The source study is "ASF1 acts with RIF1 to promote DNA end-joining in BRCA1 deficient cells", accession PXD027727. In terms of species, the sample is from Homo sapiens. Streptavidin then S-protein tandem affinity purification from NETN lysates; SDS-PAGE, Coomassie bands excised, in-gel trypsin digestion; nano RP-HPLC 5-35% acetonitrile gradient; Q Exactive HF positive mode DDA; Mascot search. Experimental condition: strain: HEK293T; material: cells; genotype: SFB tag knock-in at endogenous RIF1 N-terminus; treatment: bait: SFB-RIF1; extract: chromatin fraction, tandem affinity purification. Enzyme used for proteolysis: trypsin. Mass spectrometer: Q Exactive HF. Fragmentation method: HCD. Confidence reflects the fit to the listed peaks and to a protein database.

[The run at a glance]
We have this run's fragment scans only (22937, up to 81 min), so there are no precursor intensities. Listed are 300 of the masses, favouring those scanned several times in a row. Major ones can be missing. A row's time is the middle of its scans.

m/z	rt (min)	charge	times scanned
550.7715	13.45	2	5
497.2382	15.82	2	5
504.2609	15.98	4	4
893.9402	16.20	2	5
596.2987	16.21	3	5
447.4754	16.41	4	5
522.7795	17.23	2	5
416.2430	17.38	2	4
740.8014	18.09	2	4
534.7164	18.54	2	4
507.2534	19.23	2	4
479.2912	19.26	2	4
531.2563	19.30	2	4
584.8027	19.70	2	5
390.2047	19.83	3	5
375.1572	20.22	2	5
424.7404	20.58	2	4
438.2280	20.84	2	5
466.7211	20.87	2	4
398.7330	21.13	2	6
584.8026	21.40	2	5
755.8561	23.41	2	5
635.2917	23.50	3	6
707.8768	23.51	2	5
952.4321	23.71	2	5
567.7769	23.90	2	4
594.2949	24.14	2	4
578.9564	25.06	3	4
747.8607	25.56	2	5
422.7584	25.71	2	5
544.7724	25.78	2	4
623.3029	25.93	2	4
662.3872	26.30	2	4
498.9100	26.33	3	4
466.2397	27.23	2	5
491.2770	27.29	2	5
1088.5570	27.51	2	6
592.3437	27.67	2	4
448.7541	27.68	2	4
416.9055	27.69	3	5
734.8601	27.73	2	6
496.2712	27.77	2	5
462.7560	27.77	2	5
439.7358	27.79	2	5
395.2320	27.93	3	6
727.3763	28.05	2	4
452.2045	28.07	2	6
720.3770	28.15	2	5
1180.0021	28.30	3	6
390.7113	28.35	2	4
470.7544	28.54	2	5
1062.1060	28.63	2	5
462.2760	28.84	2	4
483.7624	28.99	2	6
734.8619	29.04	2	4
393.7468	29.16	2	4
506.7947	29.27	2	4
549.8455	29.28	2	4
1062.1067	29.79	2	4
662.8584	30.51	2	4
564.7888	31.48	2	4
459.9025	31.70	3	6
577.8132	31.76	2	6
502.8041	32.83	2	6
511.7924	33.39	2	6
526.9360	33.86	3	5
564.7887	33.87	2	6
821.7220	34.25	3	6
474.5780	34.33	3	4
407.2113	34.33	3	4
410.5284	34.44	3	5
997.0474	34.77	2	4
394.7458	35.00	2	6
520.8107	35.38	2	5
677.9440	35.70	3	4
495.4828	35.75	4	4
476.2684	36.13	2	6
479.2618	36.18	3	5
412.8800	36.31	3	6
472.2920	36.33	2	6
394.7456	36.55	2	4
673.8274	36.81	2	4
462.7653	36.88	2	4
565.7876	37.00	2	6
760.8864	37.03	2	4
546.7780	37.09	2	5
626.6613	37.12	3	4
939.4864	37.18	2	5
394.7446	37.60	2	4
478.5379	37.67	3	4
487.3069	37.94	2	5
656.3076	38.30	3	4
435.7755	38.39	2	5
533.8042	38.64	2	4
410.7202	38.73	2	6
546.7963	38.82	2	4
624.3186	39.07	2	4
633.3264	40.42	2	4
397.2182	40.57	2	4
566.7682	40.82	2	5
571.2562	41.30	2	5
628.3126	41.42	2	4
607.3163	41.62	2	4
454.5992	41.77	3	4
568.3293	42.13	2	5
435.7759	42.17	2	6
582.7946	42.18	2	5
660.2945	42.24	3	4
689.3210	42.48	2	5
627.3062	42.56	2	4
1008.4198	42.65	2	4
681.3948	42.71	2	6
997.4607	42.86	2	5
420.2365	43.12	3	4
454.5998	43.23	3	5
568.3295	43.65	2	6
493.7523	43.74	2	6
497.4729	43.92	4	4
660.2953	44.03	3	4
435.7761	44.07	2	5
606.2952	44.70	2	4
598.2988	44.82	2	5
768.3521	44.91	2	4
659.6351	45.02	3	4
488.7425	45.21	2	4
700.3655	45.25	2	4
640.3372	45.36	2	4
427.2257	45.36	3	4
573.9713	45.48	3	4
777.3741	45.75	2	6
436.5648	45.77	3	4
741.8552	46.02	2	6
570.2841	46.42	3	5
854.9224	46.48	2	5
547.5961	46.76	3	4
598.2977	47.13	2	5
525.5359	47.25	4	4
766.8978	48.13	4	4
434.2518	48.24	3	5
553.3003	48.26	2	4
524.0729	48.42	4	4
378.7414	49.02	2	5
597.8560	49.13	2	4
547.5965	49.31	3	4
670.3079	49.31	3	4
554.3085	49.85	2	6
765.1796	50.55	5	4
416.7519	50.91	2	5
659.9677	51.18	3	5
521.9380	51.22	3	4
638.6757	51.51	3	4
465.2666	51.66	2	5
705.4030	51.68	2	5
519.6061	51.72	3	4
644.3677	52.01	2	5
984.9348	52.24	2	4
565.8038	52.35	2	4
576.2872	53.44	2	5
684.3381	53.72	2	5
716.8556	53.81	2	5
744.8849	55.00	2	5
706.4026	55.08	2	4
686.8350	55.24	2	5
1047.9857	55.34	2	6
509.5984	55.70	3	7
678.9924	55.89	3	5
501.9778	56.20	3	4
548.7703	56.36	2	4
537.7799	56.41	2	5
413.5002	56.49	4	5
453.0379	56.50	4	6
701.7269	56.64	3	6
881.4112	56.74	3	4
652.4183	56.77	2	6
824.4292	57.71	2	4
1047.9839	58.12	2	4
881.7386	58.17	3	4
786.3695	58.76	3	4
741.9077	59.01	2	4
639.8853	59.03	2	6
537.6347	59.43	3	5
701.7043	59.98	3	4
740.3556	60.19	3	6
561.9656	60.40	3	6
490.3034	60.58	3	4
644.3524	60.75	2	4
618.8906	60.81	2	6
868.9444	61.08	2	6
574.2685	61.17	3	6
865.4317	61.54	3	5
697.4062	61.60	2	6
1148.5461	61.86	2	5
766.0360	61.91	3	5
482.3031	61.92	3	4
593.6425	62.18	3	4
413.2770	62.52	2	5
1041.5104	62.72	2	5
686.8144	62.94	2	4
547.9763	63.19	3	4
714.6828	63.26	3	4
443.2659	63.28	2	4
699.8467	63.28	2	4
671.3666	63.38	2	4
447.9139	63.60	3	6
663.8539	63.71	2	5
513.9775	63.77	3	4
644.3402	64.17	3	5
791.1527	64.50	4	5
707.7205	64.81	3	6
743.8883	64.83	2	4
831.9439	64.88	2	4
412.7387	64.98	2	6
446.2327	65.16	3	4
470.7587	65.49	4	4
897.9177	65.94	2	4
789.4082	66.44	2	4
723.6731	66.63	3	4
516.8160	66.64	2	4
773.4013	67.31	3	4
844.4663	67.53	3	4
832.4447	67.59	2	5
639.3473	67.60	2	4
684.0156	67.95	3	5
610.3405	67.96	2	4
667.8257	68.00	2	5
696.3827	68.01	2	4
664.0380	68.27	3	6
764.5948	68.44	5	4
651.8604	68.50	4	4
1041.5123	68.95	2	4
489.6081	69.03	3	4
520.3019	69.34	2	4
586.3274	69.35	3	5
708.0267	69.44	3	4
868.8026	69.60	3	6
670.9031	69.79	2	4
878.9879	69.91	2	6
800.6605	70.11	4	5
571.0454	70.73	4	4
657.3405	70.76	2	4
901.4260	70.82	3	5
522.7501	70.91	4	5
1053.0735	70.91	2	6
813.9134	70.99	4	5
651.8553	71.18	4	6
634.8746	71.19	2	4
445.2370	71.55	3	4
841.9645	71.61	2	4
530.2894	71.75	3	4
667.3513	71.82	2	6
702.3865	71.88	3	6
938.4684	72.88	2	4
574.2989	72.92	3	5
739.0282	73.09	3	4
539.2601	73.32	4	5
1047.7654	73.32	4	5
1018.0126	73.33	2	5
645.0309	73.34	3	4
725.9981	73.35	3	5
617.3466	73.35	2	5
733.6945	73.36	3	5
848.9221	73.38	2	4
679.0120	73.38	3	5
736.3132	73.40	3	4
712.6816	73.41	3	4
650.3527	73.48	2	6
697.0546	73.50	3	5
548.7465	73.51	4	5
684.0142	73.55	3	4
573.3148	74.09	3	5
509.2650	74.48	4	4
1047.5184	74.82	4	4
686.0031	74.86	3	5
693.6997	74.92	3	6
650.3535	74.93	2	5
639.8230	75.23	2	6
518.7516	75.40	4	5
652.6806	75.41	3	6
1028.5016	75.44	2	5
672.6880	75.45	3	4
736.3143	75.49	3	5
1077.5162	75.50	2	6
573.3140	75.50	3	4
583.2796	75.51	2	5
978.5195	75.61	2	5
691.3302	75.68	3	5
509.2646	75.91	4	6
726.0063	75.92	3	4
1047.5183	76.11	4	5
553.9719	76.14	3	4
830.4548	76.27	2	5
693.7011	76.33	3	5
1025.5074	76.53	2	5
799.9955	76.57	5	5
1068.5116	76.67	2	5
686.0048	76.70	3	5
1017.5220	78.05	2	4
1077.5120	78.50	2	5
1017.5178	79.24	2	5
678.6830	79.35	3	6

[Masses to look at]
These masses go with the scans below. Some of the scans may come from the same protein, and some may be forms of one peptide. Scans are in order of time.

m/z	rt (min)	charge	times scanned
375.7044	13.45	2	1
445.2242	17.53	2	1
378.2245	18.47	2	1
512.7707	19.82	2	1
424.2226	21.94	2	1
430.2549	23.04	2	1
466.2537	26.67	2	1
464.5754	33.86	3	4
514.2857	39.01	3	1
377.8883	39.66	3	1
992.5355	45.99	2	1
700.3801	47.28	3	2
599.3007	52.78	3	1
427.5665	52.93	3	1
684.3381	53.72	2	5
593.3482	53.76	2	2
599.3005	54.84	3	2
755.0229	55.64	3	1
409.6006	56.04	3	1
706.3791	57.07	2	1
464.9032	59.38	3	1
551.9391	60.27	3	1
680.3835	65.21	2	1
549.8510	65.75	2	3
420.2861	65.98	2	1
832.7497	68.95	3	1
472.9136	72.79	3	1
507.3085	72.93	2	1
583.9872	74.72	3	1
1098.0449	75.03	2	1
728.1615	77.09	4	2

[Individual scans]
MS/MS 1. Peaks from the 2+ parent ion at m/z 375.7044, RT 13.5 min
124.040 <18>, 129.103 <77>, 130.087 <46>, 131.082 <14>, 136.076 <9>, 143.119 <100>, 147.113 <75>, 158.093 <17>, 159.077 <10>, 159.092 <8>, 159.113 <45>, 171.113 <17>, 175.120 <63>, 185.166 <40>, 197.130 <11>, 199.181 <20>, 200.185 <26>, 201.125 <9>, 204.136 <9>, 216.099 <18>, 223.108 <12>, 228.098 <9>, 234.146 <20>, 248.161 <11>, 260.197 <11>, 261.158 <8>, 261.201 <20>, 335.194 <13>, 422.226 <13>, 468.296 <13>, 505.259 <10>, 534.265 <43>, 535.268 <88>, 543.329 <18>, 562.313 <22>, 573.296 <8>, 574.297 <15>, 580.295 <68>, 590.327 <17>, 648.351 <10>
Peak assignments: 147.113: y(1) +K | 234.146: y(2) +S | 335.194: y(3) +T | 422.226: y(4) +S | 580.295: y(6) +GT | 171.113: b(2) +GL | 129.103: y(1)-H2O | 130.087: y(1)-NH3 | 505.259: y(5)-H2O | 143.119: a(2)
Best candidate: GLGTSTSK, high
Protein: DNA topoisomerase 2-alpha (TOP2A, P11388)

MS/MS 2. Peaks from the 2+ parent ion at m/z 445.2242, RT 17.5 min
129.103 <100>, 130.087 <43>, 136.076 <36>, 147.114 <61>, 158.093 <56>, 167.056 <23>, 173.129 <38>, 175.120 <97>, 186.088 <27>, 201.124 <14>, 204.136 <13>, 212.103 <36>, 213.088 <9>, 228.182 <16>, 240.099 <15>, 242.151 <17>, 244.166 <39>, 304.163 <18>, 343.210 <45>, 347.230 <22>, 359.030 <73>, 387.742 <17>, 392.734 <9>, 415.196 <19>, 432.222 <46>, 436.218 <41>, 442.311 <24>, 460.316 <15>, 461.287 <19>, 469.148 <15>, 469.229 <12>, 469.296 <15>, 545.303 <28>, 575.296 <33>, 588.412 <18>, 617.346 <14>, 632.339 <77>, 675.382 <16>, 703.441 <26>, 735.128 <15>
Peak assignments: 175.120: y(1) +R | 304.163: y(2) +E | 432.222: y(3) +Q | 545.303: y(4) +L | 632.339: y(5) +S | 158.093: y(1)-NH3 | 415.196: y(3)-NH3 | 240.099: b(2)-H2O | 436.218: prec-H2O^2
Best candidate: QESLQER, high
Protein: Lipid droplet-regulating VLDL assembly factor AUP1 (AUP1, Q9Y679)
Looks chimeric with: NADKLTVK [z=2] - 147.114: y(1) | 186.088: b(2) | 347.230: y(3) | 460.316: y(4) | 588.412: y(5) | 703.441: y(6)

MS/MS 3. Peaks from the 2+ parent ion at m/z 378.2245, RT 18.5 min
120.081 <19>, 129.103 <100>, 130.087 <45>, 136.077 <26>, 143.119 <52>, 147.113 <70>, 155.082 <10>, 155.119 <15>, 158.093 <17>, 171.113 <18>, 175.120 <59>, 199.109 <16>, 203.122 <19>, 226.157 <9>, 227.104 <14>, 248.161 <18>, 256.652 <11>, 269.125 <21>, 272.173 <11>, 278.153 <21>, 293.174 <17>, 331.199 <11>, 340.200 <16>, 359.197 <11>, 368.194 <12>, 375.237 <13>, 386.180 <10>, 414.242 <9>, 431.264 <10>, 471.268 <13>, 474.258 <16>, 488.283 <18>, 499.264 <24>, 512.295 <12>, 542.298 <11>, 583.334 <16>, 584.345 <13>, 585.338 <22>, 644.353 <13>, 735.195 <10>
Peak assignments: 147.113: y(1) +K | 431.264: y(4) +NVA | 488.283: y(5) +G | 585.338: y(6) +P | 293.174: y(6)^2 | 171.113: b(2) +AV | 129.103: y(1)-H2O | 130.087: y(1)-NH3 | 143.119: a(2) | 269.125: internal-PGN | 368.194: internal-VPGN
Best candidate: AVPGNVAK, high
Protein: E3 SUMO-protein ligase RanBP2 (RANBP2, P49792)

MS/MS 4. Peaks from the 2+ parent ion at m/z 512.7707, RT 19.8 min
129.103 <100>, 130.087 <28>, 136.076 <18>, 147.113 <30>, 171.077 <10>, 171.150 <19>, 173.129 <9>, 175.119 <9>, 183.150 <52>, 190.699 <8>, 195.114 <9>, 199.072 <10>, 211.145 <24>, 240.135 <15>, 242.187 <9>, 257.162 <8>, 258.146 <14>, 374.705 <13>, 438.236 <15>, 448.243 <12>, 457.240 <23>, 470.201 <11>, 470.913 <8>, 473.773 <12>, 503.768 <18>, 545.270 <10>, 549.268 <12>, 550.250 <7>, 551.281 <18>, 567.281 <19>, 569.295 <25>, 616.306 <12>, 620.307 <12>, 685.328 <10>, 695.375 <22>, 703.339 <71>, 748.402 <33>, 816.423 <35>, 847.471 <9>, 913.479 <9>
Peak assignments: 147.113: y(1) +K | 438.236: y(3) +YQ | 567.281: y(4) +E | 695.375: y(5) +K | 129.103: y(1)-H2O | 130.087: y(1)-NH3 | 257.162: y(2)-H2O | 258.146: y(2)-NH3 | 549.268: y(4)-H2O | 550.250: y(4)-NH3 | 199.072: b(2)-H2O | 569.295: b(5)-H2O | 503.768: prec-H2O^2 | 136.076: immonium Y
Best candidate: ESLKEYQK, high
Protein: Nuclear pore complex protein Nup155 (NUP155, O75694)

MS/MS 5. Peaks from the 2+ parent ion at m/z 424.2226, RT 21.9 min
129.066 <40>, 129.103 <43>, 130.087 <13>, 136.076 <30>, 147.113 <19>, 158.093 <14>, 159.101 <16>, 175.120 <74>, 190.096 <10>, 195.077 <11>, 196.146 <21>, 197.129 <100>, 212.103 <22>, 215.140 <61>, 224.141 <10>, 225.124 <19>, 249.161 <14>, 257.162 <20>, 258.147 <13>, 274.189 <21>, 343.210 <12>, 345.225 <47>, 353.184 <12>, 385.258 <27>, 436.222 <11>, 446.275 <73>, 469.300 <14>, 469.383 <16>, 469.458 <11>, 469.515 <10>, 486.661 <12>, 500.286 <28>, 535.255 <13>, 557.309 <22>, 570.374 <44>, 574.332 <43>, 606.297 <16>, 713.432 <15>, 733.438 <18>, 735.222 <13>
Peak assignments: 147.113: y(1) +K | 535.255: y(4) +MEQ | 606.297: y(5) +A | 129.103: y(1)-H2O | 130.087: y(1)-NH3 | 257.162: y(2)-H2O | 258.147: y(2)-NH3 | 224.141: b(2)-H2O | 225.124: b(2)-NH3
Best candidate: QLAMEQK, fairly high
Protein: Dachshund homolog 1 (DACH1, Q9UI36)

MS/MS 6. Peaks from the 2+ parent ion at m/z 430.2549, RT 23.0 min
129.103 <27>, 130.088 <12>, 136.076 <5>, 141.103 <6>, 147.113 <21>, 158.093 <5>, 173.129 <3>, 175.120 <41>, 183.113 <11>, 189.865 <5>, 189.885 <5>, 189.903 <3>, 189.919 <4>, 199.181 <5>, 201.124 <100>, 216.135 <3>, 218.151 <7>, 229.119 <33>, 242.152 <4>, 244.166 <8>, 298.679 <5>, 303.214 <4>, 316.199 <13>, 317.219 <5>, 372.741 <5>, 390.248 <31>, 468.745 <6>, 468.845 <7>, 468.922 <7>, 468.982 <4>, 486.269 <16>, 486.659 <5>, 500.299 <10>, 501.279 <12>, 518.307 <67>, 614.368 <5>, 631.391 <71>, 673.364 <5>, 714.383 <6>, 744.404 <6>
Peak assignments: 175.120: y(1) +R | 303.214: y(2) +K | 390.248: y(3) +S | 518.307: y(4) +Q | 631.391: y(5) +L | 316.199: y(5)^2 | 372.741: y(6)^2 +L | 229.119: b(2) +DL | 158.093: y(1)-NH3 | 500.299: y(4)-H2O | 501.279: y(4)-NH3 | 614.368: y(5)-NH3 | 201.124: a(2) | 216.135: internal-SK | 242.152: internal-LQ
Best candidate: DLLQSKR, high
Protein: Acetyl-CoA carboxylase 1 (ACACA, Q13085)

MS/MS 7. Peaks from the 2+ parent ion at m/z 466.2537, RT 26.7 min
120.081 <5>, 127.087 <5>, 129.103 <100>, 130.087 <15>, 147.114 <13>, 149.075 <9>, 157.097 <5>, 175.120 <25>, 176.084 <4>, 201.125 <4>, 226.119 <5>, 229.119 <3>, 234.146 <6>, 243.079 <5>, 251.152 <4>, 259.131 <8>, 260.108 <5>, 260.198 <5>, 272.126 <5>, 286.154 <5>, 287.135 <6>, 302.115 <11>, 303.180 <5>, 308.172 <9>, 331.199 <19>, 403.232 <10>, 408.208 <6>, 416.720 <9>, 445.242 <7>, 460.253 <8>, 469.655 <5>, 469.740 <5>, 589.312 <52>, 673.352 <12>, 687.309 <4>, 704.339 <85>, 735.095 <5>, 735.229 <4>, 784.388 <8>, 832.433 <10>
Peak assignments: 175.120: y(1) +R | 403.232: y(3) +VE | 589.312: y(4) +W | 704.339: y(5) +D | 832.433: y(6) +K | 416.720: y(6)^2 | 286.154: y(2)-H2O | 287.135: y(2)-NH3 | 687.309: y(5)-NH3 | 408.208: y(6)-NH3^2 | 201.125: internal-VE-CO | 229.119: internal-VE | 302.115: internal-DW
Best candidate: VKDWVER, high
Protein: Acetyl-CoA carboxylase 1 (ACACA, Q13085)

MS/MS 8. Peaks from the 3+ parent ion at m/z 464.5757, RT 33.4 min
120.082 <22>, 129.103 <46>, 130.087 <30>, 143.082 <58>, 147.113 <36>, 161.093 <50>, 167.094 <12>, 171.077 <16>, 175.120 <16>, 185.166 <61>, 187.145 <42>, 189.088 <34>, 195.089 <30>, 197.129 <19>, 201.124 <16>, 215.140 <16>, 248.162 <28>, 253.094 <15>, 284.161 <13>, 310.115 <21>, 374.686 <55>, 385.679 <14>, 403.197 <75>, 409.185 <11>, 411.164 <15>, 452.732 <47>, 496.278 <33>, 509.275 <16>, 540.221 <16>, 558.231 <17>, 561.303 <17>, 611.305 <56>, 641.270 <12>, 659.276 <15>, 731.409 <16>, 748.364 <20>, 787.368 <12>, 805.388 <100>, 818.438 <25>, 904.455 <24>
Peak assignments: 175.120: y(1) +R | 748.364: y(5) | 374.686: y(5)^2 | 805.388: y(6) +G | 403.197: y(6)^2 | 904.455: y(7) +V | 452.732: y(7)^2
Best candidate: KANSSVGKW(+15.99)QDR, low
Protein: Pre-mRNA 3'-end-processing factor FIP1 (FIP1L1, Q6UN15), if the peptide is right

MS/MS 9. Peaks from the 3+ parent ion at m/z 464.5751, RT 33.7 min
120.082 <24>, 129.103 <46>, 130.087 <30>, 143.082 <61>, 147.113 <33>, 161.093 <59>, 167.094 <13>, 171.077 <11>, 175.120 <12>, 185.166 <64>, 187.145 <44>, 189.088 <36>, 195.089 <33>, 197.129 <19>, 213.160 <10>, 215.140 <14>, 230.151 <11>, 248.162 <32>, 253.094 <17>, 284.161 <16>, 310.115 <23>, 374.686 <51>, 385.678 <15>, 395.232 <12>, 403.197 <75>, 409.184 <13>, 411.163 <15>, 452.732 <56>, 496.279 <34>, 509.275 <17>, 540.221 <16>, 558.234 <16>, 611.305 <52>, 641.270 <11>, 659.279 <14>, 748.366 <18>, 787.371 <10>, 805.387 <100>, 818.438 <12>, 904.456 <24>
Peak assignments: 175.120: y(1) +R | 748.366: y(5) | 374.686: y(5)^2 | 805.387: y(6) +G | 403.197: y(6)^2 | 904.456: y(7) +V | 452.732: y(7)^2 | 787.371: y(6)-H2O
Best candidate: KANSSVGKW(+15.99)QDR, low
Protein: Pre-mRNA 3'-end-processing factor FIP1 (FIP1L1, Q6UN15), if the peptide is right

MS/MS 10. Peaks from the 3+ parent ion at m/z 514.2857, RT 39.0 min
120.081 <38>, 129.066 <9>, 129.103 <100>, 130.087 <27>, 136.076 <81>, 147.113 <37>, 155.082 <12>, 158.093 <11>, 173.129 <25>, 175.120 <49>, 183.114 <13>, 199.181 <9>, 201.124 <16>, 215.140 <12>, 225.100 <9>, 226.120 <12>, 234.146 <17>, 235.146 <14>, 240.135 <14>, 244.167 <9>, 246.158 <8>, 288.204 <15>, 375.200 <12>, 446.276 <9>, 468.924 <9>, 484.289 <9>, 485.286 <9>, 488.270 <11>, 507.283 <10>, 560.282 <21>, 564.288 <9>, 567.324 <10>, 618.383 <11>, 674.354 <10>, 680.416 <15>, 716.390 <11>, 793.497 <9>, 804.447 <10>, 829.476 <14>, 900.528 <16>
Peak assignments: 147.113: y(1) +K | 618.383: y(6) | 804.447: y(8) +AD | 129.103: y(1)-H2O | 130.087: y(1)-NH3 | 716.390: y(7)-NH3 | 564.288: b(5)-NH3
Best candidate: KHISDGVADSGLTLK, low
Protein: Mitochondrial Rho GTPase 1 (RHOT1, Q8IXI2), if the peptide is right

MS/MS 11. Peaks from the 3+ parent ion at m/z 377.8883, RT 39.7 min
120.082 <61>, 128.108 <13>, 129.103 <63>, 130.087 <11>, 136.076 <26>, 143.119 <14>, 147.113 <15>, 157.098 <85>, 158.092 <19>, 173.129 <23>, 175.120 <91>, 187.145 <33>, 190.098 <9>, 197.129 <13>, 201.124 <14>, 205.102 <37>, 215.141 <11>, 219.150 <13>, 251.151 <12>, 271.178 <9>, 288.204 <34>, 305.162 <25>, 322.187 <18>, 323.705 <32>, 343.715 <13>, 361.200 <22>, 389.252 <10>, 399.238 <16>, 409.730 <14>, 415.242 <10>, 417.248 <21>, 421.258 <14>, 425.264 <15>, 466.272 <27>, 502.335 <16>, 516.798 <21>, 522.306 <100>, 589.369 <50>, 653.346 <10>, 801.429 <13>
Peak assignments: 175.120: y(1) +R | 323.705: y(5)^2 | 409.730: y(7)^2 +GD | 466.272: y(8)^2 +L | 516.798: y(9)^2 +T | 201.124: b(2) +VT | 158.092: y(1)-NH3 | 415.242: y(3)-NH3 | 173.129: a(2)
Best candidate: VTLGDTLTRR, high
Protein: Apoptotic chromatin condensation inducer in the nucleus (ACIN1, Q9UKV3)

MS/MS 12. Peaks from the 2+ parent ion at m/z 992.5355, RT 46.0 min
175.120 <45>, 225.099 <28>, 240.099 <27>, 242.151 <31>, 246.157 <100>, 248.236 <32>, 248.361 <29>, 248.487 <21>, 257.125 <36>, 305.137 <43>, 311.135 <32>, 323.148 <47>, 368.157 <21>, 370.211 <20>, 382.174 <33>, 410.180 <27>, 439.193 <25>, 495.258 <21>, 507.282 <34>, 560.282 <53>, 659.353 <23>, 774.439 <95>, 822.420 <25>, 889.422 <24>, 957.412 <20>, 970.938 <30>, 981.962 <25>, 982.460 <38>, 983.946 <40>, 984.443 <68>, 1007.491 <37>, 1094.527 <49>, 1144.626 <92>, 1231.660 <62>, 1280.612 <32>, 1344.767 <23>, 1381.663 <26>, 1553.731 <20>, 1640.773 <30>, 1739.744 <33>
Peak assignments: 507.282: y(5) | 774.439: y(8) +PAV | 1144.626: y(12) | 1231.660: y(13) +S | 242.151: b(2) +LQ | 370.211: b(3) +Q
Best candidate: LQQQAALSPTTAPAVSSVSK, fairly high
Protein: Transcriptional repressor p66-beta (GATAD2B, Q8WXI9)

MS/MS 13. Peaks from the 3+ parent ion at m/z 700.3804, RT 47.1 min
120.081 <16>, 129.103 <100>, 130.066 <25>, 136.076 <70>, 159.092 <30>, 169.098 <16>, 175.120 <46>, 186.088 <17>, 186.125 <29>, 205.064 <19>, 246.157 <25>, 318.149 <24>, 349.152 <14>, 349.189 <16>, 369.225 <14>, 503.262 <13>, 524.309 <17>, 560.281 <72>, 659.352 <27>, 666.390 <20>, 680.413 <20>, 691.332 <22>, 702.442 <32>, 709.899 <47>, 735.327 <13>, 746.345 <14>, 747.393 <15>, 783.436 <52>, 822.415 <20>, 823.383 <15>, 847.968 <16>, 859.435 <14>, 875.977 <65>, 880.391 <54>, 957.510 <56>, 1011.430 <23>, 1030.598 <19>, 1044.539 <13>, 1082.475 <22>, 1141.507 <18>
Peak assignments: 175.120: y(1) +R | 369.225: y(3) +PP | 680.413: y(6) +PIT | 524.309: y(10)^2 | 666.390: y(13)^2 +GLN | 709.899: y(14)^2 +S | 783.436: y(15)^2 +F | 875.977: y(17)^2 +GQ | 957.510: y(18)^2 +Y | 186.125: b(2) +GK | 349.189: b(3) +Y | 169.098: b(2)-NH3 | 186.088: internal-GQ | 349.152: internal-YGQ | 120.081: immonium F | 136.076: immonium Y
Best candidate: GKYGQFSGLNPGGRPITPPR, fairly high
Protein: Serine/threonine-protein phosphatase PP1-alpha catalytic subunit (PPP1CA, P62136)

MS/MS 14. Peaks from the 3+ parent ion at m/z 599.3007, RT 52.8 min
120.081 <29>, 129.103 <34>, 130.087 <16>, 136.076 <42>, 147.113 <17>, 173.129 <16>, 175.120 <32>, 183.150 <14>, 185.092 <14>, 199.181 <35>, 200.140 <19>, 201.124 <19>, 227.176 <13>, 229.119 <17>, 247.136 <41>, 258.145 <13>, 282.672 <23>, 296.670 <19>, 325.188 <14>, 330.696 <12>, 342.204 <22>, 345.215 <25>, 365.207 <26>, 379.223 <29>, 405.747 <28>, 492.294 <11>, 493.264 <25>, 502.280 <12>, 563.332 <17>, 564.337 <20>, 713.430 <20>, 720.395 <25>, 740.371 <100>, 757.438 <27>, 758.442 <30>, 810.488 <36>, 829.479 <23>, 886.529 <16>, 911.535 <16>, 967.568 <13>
Peak assignments: 147.113: y(1) +K | 365.207: b(3) +RAH | 493.264: b(4) +Q | 247.136: b(4)^2 | 296.670: b(5)^2 +V | 129.103: y(1)-H2O | 130.087: y(1)-NH3 | 200.140: y(2)-H2O | 201.124: y(2)-NH3 | 120.081: immonium F | 136.076: immonium Y
Best candidate: RAHQVVEDGYEFFAK, medium
Protein: Serine/threonine-protein phosphatase PP1-alpha catalytic subunit (PPP1CA, P62136) (or a close relative), if the peptide is right

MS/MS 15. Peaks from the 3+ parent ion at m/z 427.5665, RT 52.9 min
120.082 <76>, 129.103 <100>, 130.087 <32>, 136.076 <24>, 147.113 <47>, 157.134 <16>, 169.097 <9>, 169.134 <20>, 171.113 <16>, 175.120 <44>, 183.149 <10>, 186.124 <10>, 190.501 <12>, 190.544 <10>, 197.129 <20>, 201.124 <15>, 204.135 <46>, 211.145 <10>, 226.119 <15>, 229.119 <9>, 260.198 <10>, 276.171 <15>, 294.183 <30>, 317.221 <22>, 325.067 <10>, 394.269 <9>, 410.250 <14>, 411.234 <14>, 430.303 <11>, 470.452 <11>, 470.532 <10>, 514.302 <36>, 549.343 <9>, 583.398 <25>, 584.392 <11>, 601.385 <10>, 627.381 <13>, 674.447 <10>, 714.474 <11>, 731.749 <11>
Peak assignments: 147.113: y(1) +K | 294.183: y(2) +F | 204.135: y(3)^2 +L | 549.343: y(5) +AA | 276.171: b(2) +FK | 129.103: y(1)-H2O | 130.087: y(1)-NH3 | 120.082: immonium F
Best candidate: FKTPEEAALFK, low
Protein: E3 SUMO-protein ligase RanBP2 (RANBP2, P49792), if the peptide is right

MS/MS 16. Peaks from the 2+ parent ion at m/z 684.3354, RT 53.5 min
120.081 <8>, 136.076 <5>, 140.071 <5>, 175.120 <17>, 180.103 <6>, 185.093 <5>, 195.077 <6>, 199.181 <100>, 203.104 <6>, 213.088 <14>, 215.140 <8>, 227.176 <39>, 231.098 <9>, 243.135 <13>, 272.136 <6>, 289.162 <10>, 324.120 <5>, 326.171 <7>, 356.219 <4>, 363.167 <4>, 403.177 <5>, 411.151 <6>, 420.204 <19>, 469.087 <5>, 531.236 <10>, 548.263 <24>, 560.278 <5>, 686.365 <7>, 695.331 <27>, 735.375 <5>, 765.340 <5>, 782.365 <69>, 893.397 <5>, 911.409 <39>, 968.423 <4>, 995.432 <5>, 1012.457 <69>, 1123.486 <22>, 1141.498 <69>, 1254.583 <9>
Peak assignments: 175.120: y(1) +R | 289.162: y(2) +N | 420.204: y(3) +M | 548.263: y(4) +Q | 695.331: y(5) +F | 782.365: y(6) +S | 911.409: y(7) +E | 1012.457: y(8) +T | 1141.498: y(9) +E | 1254.583: y(10) +L | 227.176: b(2) +LL | 356.219: b(3) +E | 272.136: y(2)-NH3 | 403.177: y(3)-NH3 | 531.236: y(4)-NH3 | 765.340: y(6)-NH3 | 893.397: y(7)-H2O | 995.432: y(8)-NH3 | 1123.486: y(9)-H2O | 199.181: a(2) | 203.104: internal-ET-CO | 213.088: internal-ET-H2O | 215.140: internal-LE-CO | 231.098: internal-ET | 243.135: internal-LE | 363.167: internal-SFQ | 120.081: immonium F
Best candidate: LLETESFQMNR, high
Protein: Acetyl-CoA carboxylase 1 (ACACA, Q13085)

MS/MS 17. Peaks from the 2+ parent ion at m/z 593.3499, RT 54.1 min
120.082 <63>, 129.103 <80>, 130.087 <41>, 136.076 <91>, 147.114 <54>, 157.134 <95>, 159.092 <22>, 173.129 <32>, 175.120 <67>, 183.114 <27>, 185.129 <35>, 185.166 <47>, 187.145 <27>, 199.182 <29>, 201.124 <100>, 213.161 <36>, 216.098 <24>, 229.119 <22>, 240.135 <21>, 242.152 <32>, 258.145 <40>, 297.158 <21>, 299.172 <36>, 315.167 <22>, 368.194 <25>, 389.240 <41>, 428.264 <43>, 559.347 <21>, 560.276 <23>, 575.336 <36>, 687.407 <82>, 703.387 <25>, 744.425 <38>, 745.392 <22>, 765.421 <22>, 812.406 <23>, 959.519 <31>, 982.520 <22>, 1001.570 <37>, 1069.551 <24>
Peak assignments: 147.114: y(1) +K | 389.240: y(3) +IE | 559.347: y(5) +GI | 687.407: y(7) +GA | 1001.570: y(10) +NSL | 185.129: b(2) +AI | 299.172: b(3) +N | 129.103: y(1)-H2O | 130.087: y(1)-NH3 | 258.145: y(2)-H2O | 368.194: b(4)-H2O | 157.134: a(2) | 242.152: internal-LGA | 297.158: internal-INS-H2O | 315.167: internal-INS
Best candidate: AINSLGAGIIEK, high
Protein: Lysine-specific histone demethylase 2 (KDM1B, Q8NB78)

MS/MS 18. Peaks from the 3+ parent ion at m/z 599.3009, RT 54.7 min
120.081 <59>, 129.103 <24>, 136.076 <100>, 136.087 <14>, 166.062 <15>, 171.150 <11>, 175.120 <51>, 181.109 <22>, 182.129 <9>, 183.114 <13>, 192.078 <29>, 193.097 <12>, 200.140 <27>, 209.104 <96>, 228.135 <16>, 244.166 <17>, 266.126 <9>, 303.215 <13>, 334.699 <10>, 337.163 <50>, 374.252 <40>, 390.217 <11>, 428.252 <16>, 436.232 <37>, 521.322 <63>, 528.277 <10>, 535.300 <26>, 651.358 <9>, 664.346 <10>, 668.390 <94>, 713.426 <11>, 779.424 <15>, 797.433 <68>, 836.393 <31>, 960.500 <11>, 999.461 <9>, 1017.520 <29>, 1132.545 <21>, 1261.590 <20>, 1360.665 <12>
Peak assignments: 175.120: y(1) +R | 303.215: y(2) +K | 374.252: y(3) +A | 521.322: y(4) +F | 668.390: y(5) +F | 334.699: y(5)^2 | 797.433: y(6) +E | 960.500: y(7) +Y | 1017.520: y(8) +G | 1132.545: y(9) +D | 1261.590: y(10) +E | 1360.665: y(11) +V | 209.104: b(2) +AH | 337.163: b(3) +Q | 436.232: b(4) +V | 535.300: b(5) +V | 664.346: b(6) +E | 836.393: b(8) +DG | 999.461: b(9) +Y | 651.358: y(5)-NH3 | 779.424: y(6)-H2O | 390.217: y(6)-H2O^2 | 181.109: a(2) | 200.140: internal-AK | 228.135: internal-QV | 266.126: internal-HQ | 120.081: immonium F | 136.076: immonium Y
Best candidate: AHQVVEDGYEFFAKR, high
Protein: Serine/threonine-protein phosphatase PP1-alpha catalytic subunit (PPP1CA, P62136) (or a close relative)

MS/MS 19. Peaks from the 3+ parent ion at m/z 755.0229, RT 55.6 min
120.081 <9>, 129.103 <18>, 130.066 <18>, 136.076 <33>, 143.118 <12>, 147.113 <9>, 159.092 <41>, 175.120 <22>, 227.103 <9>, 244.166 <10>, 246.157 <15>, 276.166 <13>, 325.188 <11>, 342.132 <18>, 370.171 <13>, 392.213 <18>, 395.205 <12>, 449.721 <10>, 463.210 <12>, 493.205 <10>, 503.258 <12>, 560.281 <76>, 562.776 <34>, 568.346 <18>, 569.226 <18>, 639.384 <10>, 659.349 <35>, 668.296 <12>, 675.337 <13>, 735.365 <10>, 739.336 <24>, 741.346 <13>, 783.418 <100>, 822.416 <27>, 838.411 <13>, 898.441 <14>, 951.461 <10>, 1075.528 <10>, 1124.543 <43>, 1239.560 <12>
Peak assignments: 175.120: y(1) +R | 395.205: y(3) +GY | 783.418: y(6) +PYK | 392.213: y(6)^2 | 898.441: y(7) +D | 449.721: y(7)^2 | 1124.543: y(9) +PE | 562.776: y(9)^2 | 1239.560: y(10) +D | 569.226: b(4) | 668.296: b(5) +V | 739.336: b(6) +A | 370.171: b(6)^2 | 463.210: b(7)^2 +W | 675.337: b(6)-CH4SO | 227.103: internal-PE | 342.132: internal-DPE | 120.081: immonium F | 136.076: immonium Y | 159.092: immonium W
Best candidate: HM(+15.99)FHVAWVDPEDPYKGYR, high
Protein: Acetyl-CoA carboxylase 1 (ACACA, Q13085)

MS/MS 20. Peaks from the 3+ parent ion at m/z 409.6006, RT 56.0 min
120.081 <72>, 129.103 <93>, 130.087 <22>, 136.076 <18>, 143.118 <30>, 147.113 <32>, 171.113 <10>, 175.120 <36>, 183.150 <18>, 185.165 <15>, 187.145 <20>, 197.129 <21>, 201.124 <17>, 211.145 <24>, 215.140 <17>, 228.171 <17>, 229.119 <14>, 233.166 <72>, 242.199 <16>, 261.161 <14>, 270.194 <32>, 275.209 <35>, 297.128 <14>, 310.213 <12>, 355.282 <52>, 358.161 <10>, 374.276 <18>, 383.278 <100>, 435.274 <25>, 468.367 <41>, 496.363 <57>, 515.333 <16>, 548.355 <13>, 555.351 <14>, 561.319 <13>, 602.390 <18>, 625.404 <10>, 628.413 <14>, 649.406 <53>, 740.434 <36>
Peak assignments: 147.113: y(1) +K | 275.209: y(2) +K | 374.276: y(3) +V | 602.390: y(5) +DL | 270.194: b(2) +RL | 383.278: b(3) +L | 496.363: b(4) +L | 625.404: b(5) +E | 740.434: b(6) +D | 129.103: y(1)-H2O | 130.087: y(1)-NH3 | 242.199: a(2) | 355.282: a(3) | 468.367: a(4) | 358.161: internal-LED
Best candidate: RLLLEDLVKK, high
Protein: Acetyl-CoA carboxylase 1 (ACACA, Q13085)

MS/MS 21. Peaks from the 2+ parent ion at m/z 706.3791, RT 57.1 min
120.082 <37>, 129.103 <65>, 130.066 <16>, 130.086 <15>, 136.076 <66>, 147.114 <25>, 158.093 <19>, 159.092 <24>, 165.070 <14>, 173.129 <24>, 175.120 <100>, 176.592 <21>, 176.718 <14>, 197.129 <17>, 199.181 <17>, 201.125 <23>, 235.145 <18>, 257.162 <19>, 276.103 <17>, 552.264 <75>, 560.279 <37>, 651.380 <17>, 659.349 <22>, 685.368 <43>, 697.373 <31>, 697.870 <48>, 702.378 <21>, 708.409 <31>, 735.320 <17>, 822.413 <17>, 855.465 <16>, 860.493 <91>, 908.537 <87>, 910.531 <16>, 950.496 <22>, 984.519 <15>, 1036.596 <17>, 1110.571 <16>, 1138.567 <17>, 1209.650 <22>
Peak assignments: 175.120: y(1) +R | 685.368: y(6) | 855.465: y(8) +GI | 984.519: y(9) +E | 158.093: y(1)-NH3 | 697.373: prec-H2O^2 | 697.870: prec-NH3^2
Best candidate: IGKEEGIGPENLR, medium
Protein: Acetyl-CoA carboxylase 1 (ACACA, Q13085), if the peptide is right

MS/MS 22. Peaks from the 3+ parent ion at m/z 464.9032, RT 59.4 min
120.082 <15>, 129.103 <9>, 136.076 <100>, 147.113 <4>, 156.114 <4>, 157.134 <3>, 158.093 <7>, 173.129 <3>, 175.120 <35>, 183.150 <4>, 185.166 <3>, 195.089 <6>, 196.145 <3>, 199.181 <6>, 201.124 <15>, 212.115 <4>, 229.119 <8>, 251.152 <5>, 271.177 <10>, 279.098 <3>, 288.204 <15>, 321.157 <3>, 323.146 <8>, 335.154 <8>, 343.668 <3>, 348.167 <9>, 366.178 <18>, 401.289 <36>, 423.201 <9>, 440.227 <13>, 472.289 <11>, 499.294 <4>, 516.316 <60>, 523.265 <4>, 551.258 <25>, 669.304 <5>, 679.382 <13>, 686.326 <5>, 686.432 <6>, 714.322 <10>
Peak assignments: 175.120: y(1) +R | 288.204: y(2) +L | 401.289: y(3) +L | 516.316: y(4) +D | 679.382: y(5) +Y | 229.119: b(2) +DI | 366.178: b(3) +H | 423.201: b(4) +G | 551.258: b(5) +Q | 714.322: b(6) +Y | 158.093: y(1)-NH3 | 271.177: y(2)-NH3 | 499.294: y(4)-NH3 | 348.167: b(3)-H2O | 201.124: a(2) | 523.265: a(5) | 686.326: a(6) | 195.089: internal-HG | 251.152: internal-IH | 279.098: internal-YD | 323.146: internal-HGQ | 136.076: immonium Y
Best candidate: DIHGQYYDLLR, high
Protein: Serine/threonine-protein phosphatase PP1-alpha catalytic subunit (PPP1CA, P62136) (or a close relative)

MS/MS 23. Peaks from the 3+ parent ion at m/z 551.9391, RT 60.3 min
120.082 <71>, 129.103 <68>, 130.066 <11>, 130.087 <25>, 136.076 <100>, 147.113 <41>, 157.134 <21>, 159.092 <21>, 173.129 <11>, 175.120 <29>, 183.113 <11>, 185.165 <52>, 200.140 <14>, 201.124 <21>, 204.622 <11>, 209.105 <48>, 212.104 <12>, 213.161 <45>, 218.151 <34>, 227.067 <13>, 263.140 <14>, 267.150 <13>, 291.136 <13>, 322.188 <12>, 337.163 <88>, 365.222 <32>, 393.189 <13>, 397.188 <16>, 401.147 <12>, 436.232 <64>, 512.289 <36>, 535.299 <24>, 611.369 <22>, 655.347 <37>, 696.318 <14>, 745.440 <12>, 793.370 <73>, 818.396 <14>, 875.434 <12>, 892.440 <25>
Compared with scan 18, the neutral mass is about 142.09 Da lighter. Shared peaks include that scan's b(2), b(3), b(4) and b(5). Moved by the same mass: that scan's y(6) to 655.347 (y(5) here), y(8) to 875.434 (y(7) here).
Peak assignments: 147.113: y(1) +K | 218.151: y(2) +A | 365.222: y(3) +F | 183.113: y(3)^2 | 512.289: y(4) +F | 655.347: y(5) +E(+14.02) | 875.434: y(7) +GY | 209.105: b(2) +AH | 337.163: b(3) +Q | 436.232: b(4) +V | 535.299: b(5) +V | 129.103: y(1)-H2O | 130.087: y(1)-NH3 | 200.140: y(2)-H2O | 201.124: y(2)-NH3 | 263.140: internal-E(+14.02)F-CO | 291.136: internal-E(+14.02)F | 120.082: immonium F | 136.076: immonium Y
Best candidate: AHQVVEDGYE(+14.02)FFAK, fairly high
Protein: Serine/threonine-protein phosphatase PP1-alpha catalytic subunit (PPP1CA, P62136) (or a close relative)

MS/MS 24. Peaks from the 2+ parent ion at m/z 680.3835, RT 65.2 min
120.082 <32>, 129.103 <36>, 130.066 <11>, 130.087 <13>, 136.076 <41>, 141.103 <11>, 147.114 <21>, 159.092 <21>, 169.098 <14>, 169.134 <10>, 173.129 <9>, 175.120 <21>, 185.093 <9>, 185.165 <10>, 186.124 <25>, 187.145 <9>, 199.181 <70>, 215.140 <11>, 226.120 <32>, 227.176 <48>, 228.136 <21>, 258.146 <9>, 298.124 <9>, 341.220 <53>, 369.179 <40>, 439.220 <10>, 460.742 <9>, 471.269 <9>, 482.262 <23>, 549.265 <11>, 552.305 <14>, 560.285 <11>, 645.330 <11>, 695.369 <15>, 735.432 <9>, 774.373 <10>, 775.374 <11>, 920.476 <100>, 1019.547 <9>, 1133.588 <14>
Peak assignments: 147.114: y(1) +K | 439.220: y(3) +YE | 552.305: y(4) +L | 695.369: y(5) +E(+14.02) | 920.476: y(7) +PQ | 460.742: y(7)^2 | 1019.547: y(8) +V | 1133.588: y(9) +N | 227.176: b(2) +IL | 341.220: b(3) +N | 129.103: y(1)-H2O | 130.087: y(1)-NH3 | 258.146: y(2)-H2O | 199.181: a(2) | 226.120: internal-PQ | 228.136: internal-LN | 369.179: internal-PQE(+14.02) | 482.262: internal-PQE(+14.02)L | 645.330: internal-PQE(+14.02)LY | 774.373: internal-PQE(+14.02)LYE | 136.076: immonium Y
Best candidate: ILNVPQE(+14.02)LYEK, fairly high
Protein: Acetyl-CoA carboxylase 1 (ACACA, Q13085)

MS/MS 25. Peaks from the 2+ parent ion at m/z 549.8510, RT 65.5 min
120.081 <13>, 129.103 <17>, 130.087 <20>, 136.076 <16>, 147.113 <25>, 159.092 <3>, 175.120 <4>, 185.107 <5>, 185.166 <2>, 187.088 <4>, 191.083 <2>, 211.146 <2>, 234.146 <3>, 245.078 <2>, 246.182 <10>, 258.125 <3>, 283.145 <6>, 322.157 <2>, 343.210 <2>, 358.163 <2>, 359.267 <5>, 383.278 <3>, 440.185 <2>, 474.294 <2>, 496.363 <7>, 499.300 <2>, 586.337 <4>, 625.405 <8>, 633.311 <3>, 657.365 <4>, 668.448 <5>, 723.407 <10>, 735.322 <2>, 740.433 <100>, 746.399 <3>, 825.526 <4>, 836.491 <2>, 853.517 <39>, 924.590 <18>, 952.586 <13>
Against scan 20, this peptide measures about 128.09 Da lighter. The peaks in common include scan 20's b(3), b(4), b(5), b(6) and y(1). Shifted by that mass: scan 20's y(3) to 246.182 (y(2) here), y(5) to 474.294 (y(4) here).
Peak assignments: 147.113: y(1) +K | 246.182: y(2) +V | 359.267: y(3) +L | 474.294: y(4) +D | 383.278: b(3) +RLL | 496.363: b(4) +L | 625.405: b(5) +E | 740.433: b(6) +D | 853.517: b(7) +L | 952.586: b(8) +V | 129.103: y(1)-H2O | 130.087: y(1)-NH3 | 723.407: b(6)-NH3 | 836.491: b(7)-NH3 | 825.526: a(7) | 924.590: a(8) | 245.078: internal-ED | 358.163: internal-LED
Best candidate: RLLLEDLVK, high
Protein: Acetyl-CoA carboxylase 1 (ACACA, Q13085)

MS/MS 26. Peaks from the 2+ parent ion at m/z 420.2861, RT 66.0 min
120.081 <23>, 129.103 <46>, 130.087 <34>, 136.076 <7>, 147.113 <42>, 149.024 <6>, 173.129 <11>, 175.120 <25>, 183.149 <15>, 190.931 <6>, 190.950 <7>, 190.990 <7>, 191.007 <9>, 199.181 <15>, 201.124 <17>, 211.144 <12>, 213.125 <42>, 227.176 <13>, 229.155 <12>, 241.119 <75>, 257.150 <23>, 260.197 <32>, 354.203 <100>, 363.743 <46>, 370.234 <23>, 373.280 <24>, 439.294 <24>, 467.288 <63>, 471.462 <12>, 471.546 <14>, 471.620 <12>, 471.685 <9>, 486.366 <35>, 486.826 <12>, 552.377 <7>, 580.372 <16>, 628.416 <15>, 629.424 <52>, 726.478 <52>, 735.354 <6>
Peak assignments: 147.113: y(1) +K | 260.197: y(2) +L | 373.280: y(3) +L | 486.366: y(4) +L | 629.424: y(5) +E(+14.02) | 726.478: y(6) +P | 363.743: y(6)^2 | 211.144: b(2) +LP | 354.203: b(3) +E(+14.02) | 467.288: b(4) +L | 580.372: b(5) +L | 129.103: y(1)-H2O | 130.087: y(1)-NH3 | 183.149: a(2) | 439.294: a(4) | 552.377: a(5) | 199.181: internal-LL-CO | 213.125: internal-PE(+14.02)-CO | 227.176: internal-LL | 229.155: internal-E(+14.02)L-CO | 241.119: internal-PE(+14.02) | 257.150: internal-E(+14.02)L | 370.234: internal-E(+14.02)LL
Best candidate: LPE(+14.02)LLLK, fairly high
Protein: Acetyl-CoA carboxylase 1 (ACACA, Q13085) (or a close relative)

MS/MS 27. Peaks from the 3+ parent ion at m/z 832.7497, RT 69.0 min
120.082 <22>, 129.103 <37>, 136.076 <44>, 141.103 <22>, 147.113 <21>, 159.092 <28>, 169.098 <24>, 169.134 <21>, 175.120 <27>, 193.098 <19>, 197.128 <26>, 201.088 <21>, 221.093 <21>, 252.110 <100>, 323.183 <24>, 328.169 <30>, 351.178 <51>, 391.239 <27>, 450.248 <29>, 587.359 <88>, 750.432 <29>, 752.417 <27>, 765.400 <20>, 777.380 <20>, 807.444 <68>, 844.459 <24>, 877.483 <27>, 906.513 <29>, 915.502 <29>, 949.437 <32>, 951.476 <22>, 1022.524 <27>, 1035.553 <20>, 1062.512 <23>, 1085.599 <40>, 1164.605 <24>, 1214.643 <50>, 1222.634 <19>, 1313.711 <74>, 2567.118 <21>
Peak assignments: 147.113: y(1) +K | 391.239: y(3) +MI | 587.359: y(5) +PV | 807.444: y(7) +GY | 906.513: y(8) +V | 1035.553: y(9) +E | 1164.605: y(10) +E | 221.093: b(2) +GY | 777.380: b(7) | 949.437: b(9) +DG | 1062.512: b(10) +L | 129.103: y(1)-H2O | 765.400: y(14)-H2O^2 | 193.098: a(2) | 328.169: internal-PVM | 136.076: immonium Y
Best candidate: GYVKDVDDGLQAAEEVGYPVMIK, high
Protein: Acetyl-CoA carboxylase 1 (ACACA, Q13085)

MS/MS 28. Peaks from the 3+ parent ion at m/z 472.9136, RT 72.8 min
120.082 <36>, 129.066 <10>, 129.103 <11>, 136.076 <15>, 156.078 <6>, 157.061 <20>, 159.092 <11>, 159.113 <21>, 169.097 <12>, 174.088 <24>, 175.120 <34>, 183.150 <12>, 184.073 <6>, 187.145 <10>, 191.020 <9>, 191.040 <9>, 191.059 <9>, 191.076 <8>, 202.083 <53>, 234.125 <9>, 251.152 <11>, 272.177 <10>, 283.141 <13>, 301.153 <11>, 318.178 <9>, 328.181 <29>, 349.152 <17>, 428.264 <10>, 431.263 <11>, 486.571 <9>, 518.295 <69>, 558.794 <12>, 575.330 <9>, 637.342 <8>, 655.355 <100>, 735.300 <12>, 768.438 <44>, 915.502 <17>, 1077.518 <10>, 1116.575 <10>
Peak assignments: 175.120: y(1) +R | 318.178: y(2) +E(+14.02) | 431.263: y(3) +L | 518.295: y(4) +S | 655.355: y(5) +H | 328.181: y(5)^2 | 768.438: y(6) +L | 915.502: y(7) +F | 1116.575: y(9) +SN | 558.794: y(9)^2 | 202.083: b(2) +NS | 301.153: b(3) +V | 637.342: y(5)-H2O | 184.073: b(2)-H2O | 283.141: b(3)-H2O | 174.088: a(2) | 251.152: internal-LH | 349.152: internal-SNF | 120.082: immonium F
Best candidate: NSVSNFLHSLE(+14.02)R, fairly high
Protein: Acetyl-CoA carboxylase 1 (ACACA, Q13085)

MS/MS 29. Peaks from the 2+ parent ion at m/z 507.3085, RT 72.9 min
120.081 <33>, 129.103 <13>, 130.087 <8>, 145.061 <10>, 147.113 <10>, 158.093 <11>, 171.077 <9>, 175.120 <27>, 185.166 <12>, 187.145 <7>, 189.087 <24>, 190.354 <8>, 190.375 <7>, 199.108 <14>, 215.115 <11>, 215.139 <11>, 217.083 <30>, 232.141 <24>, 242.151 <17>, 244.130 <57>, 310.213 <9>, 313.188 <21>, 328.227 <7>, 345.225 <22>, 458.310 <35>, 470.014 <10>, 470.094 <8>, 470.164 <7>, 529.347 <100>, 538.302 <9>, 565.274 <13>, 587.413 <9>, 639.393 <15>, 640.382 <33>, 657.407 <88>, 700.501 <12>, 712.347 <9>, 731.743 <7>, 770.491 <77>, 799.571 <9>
Peak assignments: 175.120: y(1) +R | 232.141: y(2) +G | 345.225: y(3) +L | 458.310: y(4) +L | 529.347: y(5) +A | 657.407: y(6) +Q | 770.491: y(7) +L | 145.061: b(2) +SG | 244.130: b(3) +V | 158.093: y(1)-NH3 | 215.115: y(2)-NH3 | 640.382: y(6)-NH3 | 538.302: b(6)-H2O | 242.151: internal-LQ | 313.188: internal-LQA
Best candidate: SGVLQALLGR, high
Protein: Mitochondrial Rho GTPase 1 (RHOT1, Q8IXI2)

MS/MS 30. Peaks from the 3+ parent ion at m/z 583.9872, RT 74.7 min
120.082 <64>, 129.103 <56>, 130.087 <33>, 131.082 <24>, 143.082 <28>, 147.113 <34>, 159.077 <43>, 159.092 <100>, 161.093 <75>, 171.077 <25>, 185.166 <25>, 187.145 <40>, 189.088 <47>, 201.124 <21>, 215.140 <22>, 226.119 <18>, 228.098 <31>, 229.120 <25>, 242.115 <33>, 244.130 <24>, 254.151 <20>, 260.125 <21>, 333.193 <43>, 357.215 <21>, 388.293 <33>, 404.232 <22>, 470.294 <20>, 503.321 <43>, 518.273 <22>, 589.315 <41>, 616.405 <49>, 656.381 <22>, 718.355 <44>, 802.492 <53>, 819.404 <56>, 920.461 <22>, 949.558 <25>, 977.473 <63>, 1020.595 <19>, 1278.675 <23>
Peak assignments: 147.113: y(1) +K | 388.293: y(3) +KI | 503.321: y(4) +D | 616.405: y(5) +I | 802.492: y(6) +W | 949.558: y(7) +F | 1020.595: y(8) +A | 1278.675: y(10) +EE | 159.077: b(2) +TG | 260.125: b(3) +T | 129.103: y(1)-H2O | 130.087: y(1)-NH3 | 242.115: b(3)-H2O | 131.082: a(2) | 187.145: internal-TL-CO | 201.124: internal-VE-CO | 215.140: internal-TL | 229.120: internal-VE | 244.130: internal-DK | 357.215: internal-IDK | 120.082: immonium F | 159.092: immonium W
Best candidate: TGTLVEEAFWIDKIK, high
Protein: Apoptotic chromatin condensation inducer in the nucleus (ACIN1, Q9UKV3)

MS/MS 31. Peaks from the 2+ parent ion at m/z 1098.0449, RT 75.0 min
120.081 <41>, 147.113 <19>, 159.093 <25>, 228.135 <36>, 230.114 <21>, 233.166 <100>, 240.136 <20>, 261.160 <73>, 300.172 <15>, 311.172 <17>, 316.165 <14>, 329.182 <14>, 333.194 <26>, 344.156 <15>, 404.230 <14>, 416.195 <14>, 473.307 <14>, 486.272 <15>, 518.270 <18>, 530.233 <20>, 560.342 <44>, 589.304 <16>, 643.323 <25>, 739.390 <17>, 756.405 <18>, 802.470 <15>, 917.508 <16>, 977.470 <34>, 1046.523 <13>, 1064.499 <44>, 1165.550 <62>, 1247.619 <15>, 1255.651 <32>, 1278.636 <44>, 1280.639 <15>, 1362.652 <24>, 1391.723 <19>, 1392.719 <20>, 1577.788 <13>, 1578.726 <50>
Peak assignments: 147.113: y(1) +K | 473.307: y(4) +NLV | 560.342: y(5) +S | 802.470: y(7) +EI | 917.508: y(8) +D | 1046.523: y(9) +E | 1247.619: y(11) +NS | 1362.652: y(12) +D | 1578.726: y(14) +SE | 261.160: b(2) +FI | 233.166: a(2) | 120.081: immonium F
Best candidate: FIIGSVSEDNSEDEISNLVK, high
Protein: Acetyl-CoA carboxylase 1 (ACACA, Q13085)

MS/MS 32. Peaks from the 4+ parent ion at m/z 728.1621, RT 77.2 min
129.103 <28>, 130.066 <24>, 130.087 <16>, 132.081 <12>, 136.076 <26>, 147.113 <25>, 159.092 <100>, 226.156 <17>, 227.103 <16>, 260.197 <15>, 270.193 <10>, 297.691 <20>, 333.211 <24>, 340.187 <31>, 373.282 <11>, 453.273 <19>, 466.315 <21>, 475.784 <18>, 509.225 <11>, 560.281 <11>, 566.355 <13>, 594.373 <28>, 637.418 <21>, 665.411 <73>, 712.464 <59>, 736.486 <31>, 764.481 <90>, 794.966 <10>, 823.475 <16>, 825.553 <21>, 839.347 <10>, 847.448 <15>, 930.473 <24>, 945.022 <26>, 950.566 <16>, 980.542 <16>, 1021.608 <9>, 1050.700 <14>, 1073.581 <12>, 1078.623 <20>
Compared with scan 26, the neutral mass is about 2070.06 Da heavier. Shared peaks include scan 26's y(1), y(2) and y(3).
Peak assignments: 147.113: y(1) +K | 260.197: y(2) +L | 373.282: y(3) +L | 712.464: y(6) +PEL | 825.553: y(7) +L | 1050.700: y(9) +PK | 794.966: y(14)^2 | 823.475: y(15)^2 +G | 945.022: y(17)^2 +GW | 980.542: y(18)^2 +A | 1073.581: y(19)^2 +W | 270.193: b(2) +RI | 466.315: b(4) +PV | 594.373: b(5) +Q | 297.691: b(5)^2 | 665.411: b(6) +A | 333.211: b(6)^2 | 764.481: b(7) +V | 950.566: b(8) +W | 475.784: b(8)^2 | 1021.608: b(9) +A | 1078.623: b(10) +G | 930.473: b(17)^2 | 129.103: y(1)-H2O | 130.087: y(1)-NH3 | 637.418: a(6) | 736.486: a(7) | 226.156: internal-PK | 227.103: internal-PE | 340.187: internal-LPE | 453.273: internal-LPEL | 566.355: internal-PELLL | 159.092: immonium W
Best candidate: RIPVQAVWAGWGHASENPKLPELLLK, high
Protein: Acetyl-CoA carboxylase 1 (ACACA, Q13085)

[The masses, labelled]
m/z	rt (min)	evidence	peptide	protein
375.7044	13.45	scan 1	GLGTSTSK	TOP2A
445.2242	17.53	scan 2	QESLQER	AUP1
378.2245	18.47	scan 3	AVPGNVAK	RANBP2
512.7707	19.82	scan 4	ESLKEYQK	NUP155
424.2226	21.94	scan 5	QLAMEQK	DACH1
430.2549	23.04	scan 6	DLLQSKR	ACACA
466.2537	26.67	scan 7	VKDWVER	ACACA
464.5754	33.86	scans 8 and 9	KANSSVGKW(+15.99)QDR (only a guess)	FIP1L1, if the peptide is right
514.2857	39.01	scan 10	KHISDGVADSGLTLK (uncertain)	RHOT1, if the peptide is right
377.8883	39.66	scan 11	VTLGDTLTRR	ACIN1
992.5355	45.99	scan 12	LQQQAALSPTTAPAVSSVSK	GATAD2B
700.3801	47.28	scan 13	GKYGQFSGLNPGGRPITPPR	PPP1CA
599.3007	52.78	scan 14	RAHQVVEDGYEFFAK (uncertain)	PPP1CA (or a close relative), if the peptide is right
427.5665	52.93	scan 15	FKTPEEAALFK (uncertain)	RANBP2, if the peptide is right
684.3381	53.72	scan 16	LLETESFQMNR	ACACA
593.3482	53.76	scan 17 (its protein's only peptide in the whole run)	AINSLGAGIIEK	KDM1B (rests on one peptide)
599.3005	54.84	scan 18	AHQVVEDGYEFFAKR	PPP1CA (or a close relative)
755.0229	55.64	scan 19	HM(+15.99)FHVAWVDPEDPYKGYR	ACACA
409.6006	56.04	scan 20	RLLLEDLVKK	ACACA
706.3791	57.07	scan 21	IGKEEGIGPENLR (uncertain)	ACACA, if the peptide is right
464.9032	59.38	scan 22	DIHGQYYDLLR	PPP1CA (or a close relative)
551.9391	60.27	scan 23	AHQVVEDGYE(+14.02)FFAK	PPP1CA (or a close relative)
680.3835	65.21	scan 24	ILNVPQE(+14.02)LYEK	ACACA
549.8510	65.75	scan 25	RLLLEDLVK	ACACA
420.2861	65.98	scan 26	LPE(+14.02)LLLK	ACACA (or a close relative)
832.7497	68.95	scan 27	GYVKDVDDGLQAAEEVGYPVMIK	ACACA
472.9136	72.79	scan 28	NSVSNFLHSLE(+14.02)R	ACACA
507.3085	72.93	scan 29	SGVLQALLGR	RHOT1
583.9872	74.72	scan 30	TGTLVEEAFWIDKIK	ACIN1
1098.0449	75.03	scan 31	FIIGSVSEDNSEDEISNLVK	ACACA
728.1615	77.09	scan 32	RIPVQAVWAGWGHASENPKLPELLLK	ACACA

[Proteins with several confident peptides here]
- Scans 6, 7, 16, 19, 20, 24, 25, 26, 27, 28, 31 and 32: 12 peptides of Acetyl-CoA carboxylase 1 (ACACA, Q13085). These scans cover residues 19-38, 199-224, 278-311, 597-607, 646-657, 878-884, 1581-1587, 1732-1749 and 2221-2230 of its 2346 residues. 1 of the peptides could also come from a close relative. Scan 21 may belong here too.
- Scans 11 and 30: 2 peptides of Apoptotic chromatin condensation inducer in the nucleus (ACIN1, Q9UKV3). These scans cover residues 971-980 and 1035-1049 of its 1341 residues.
- Scans 13, 18, 22 and 23: 4 peptides of Serine/threonine-protein phosphatase PP1-alpha catalytic subunit (PPP1CA, P62136). These scans cover residues 64-74, 247-261 and 304-323 of its 330 residues. 3 of the peptides could also come from a close relative. Scan 14 may belong here too.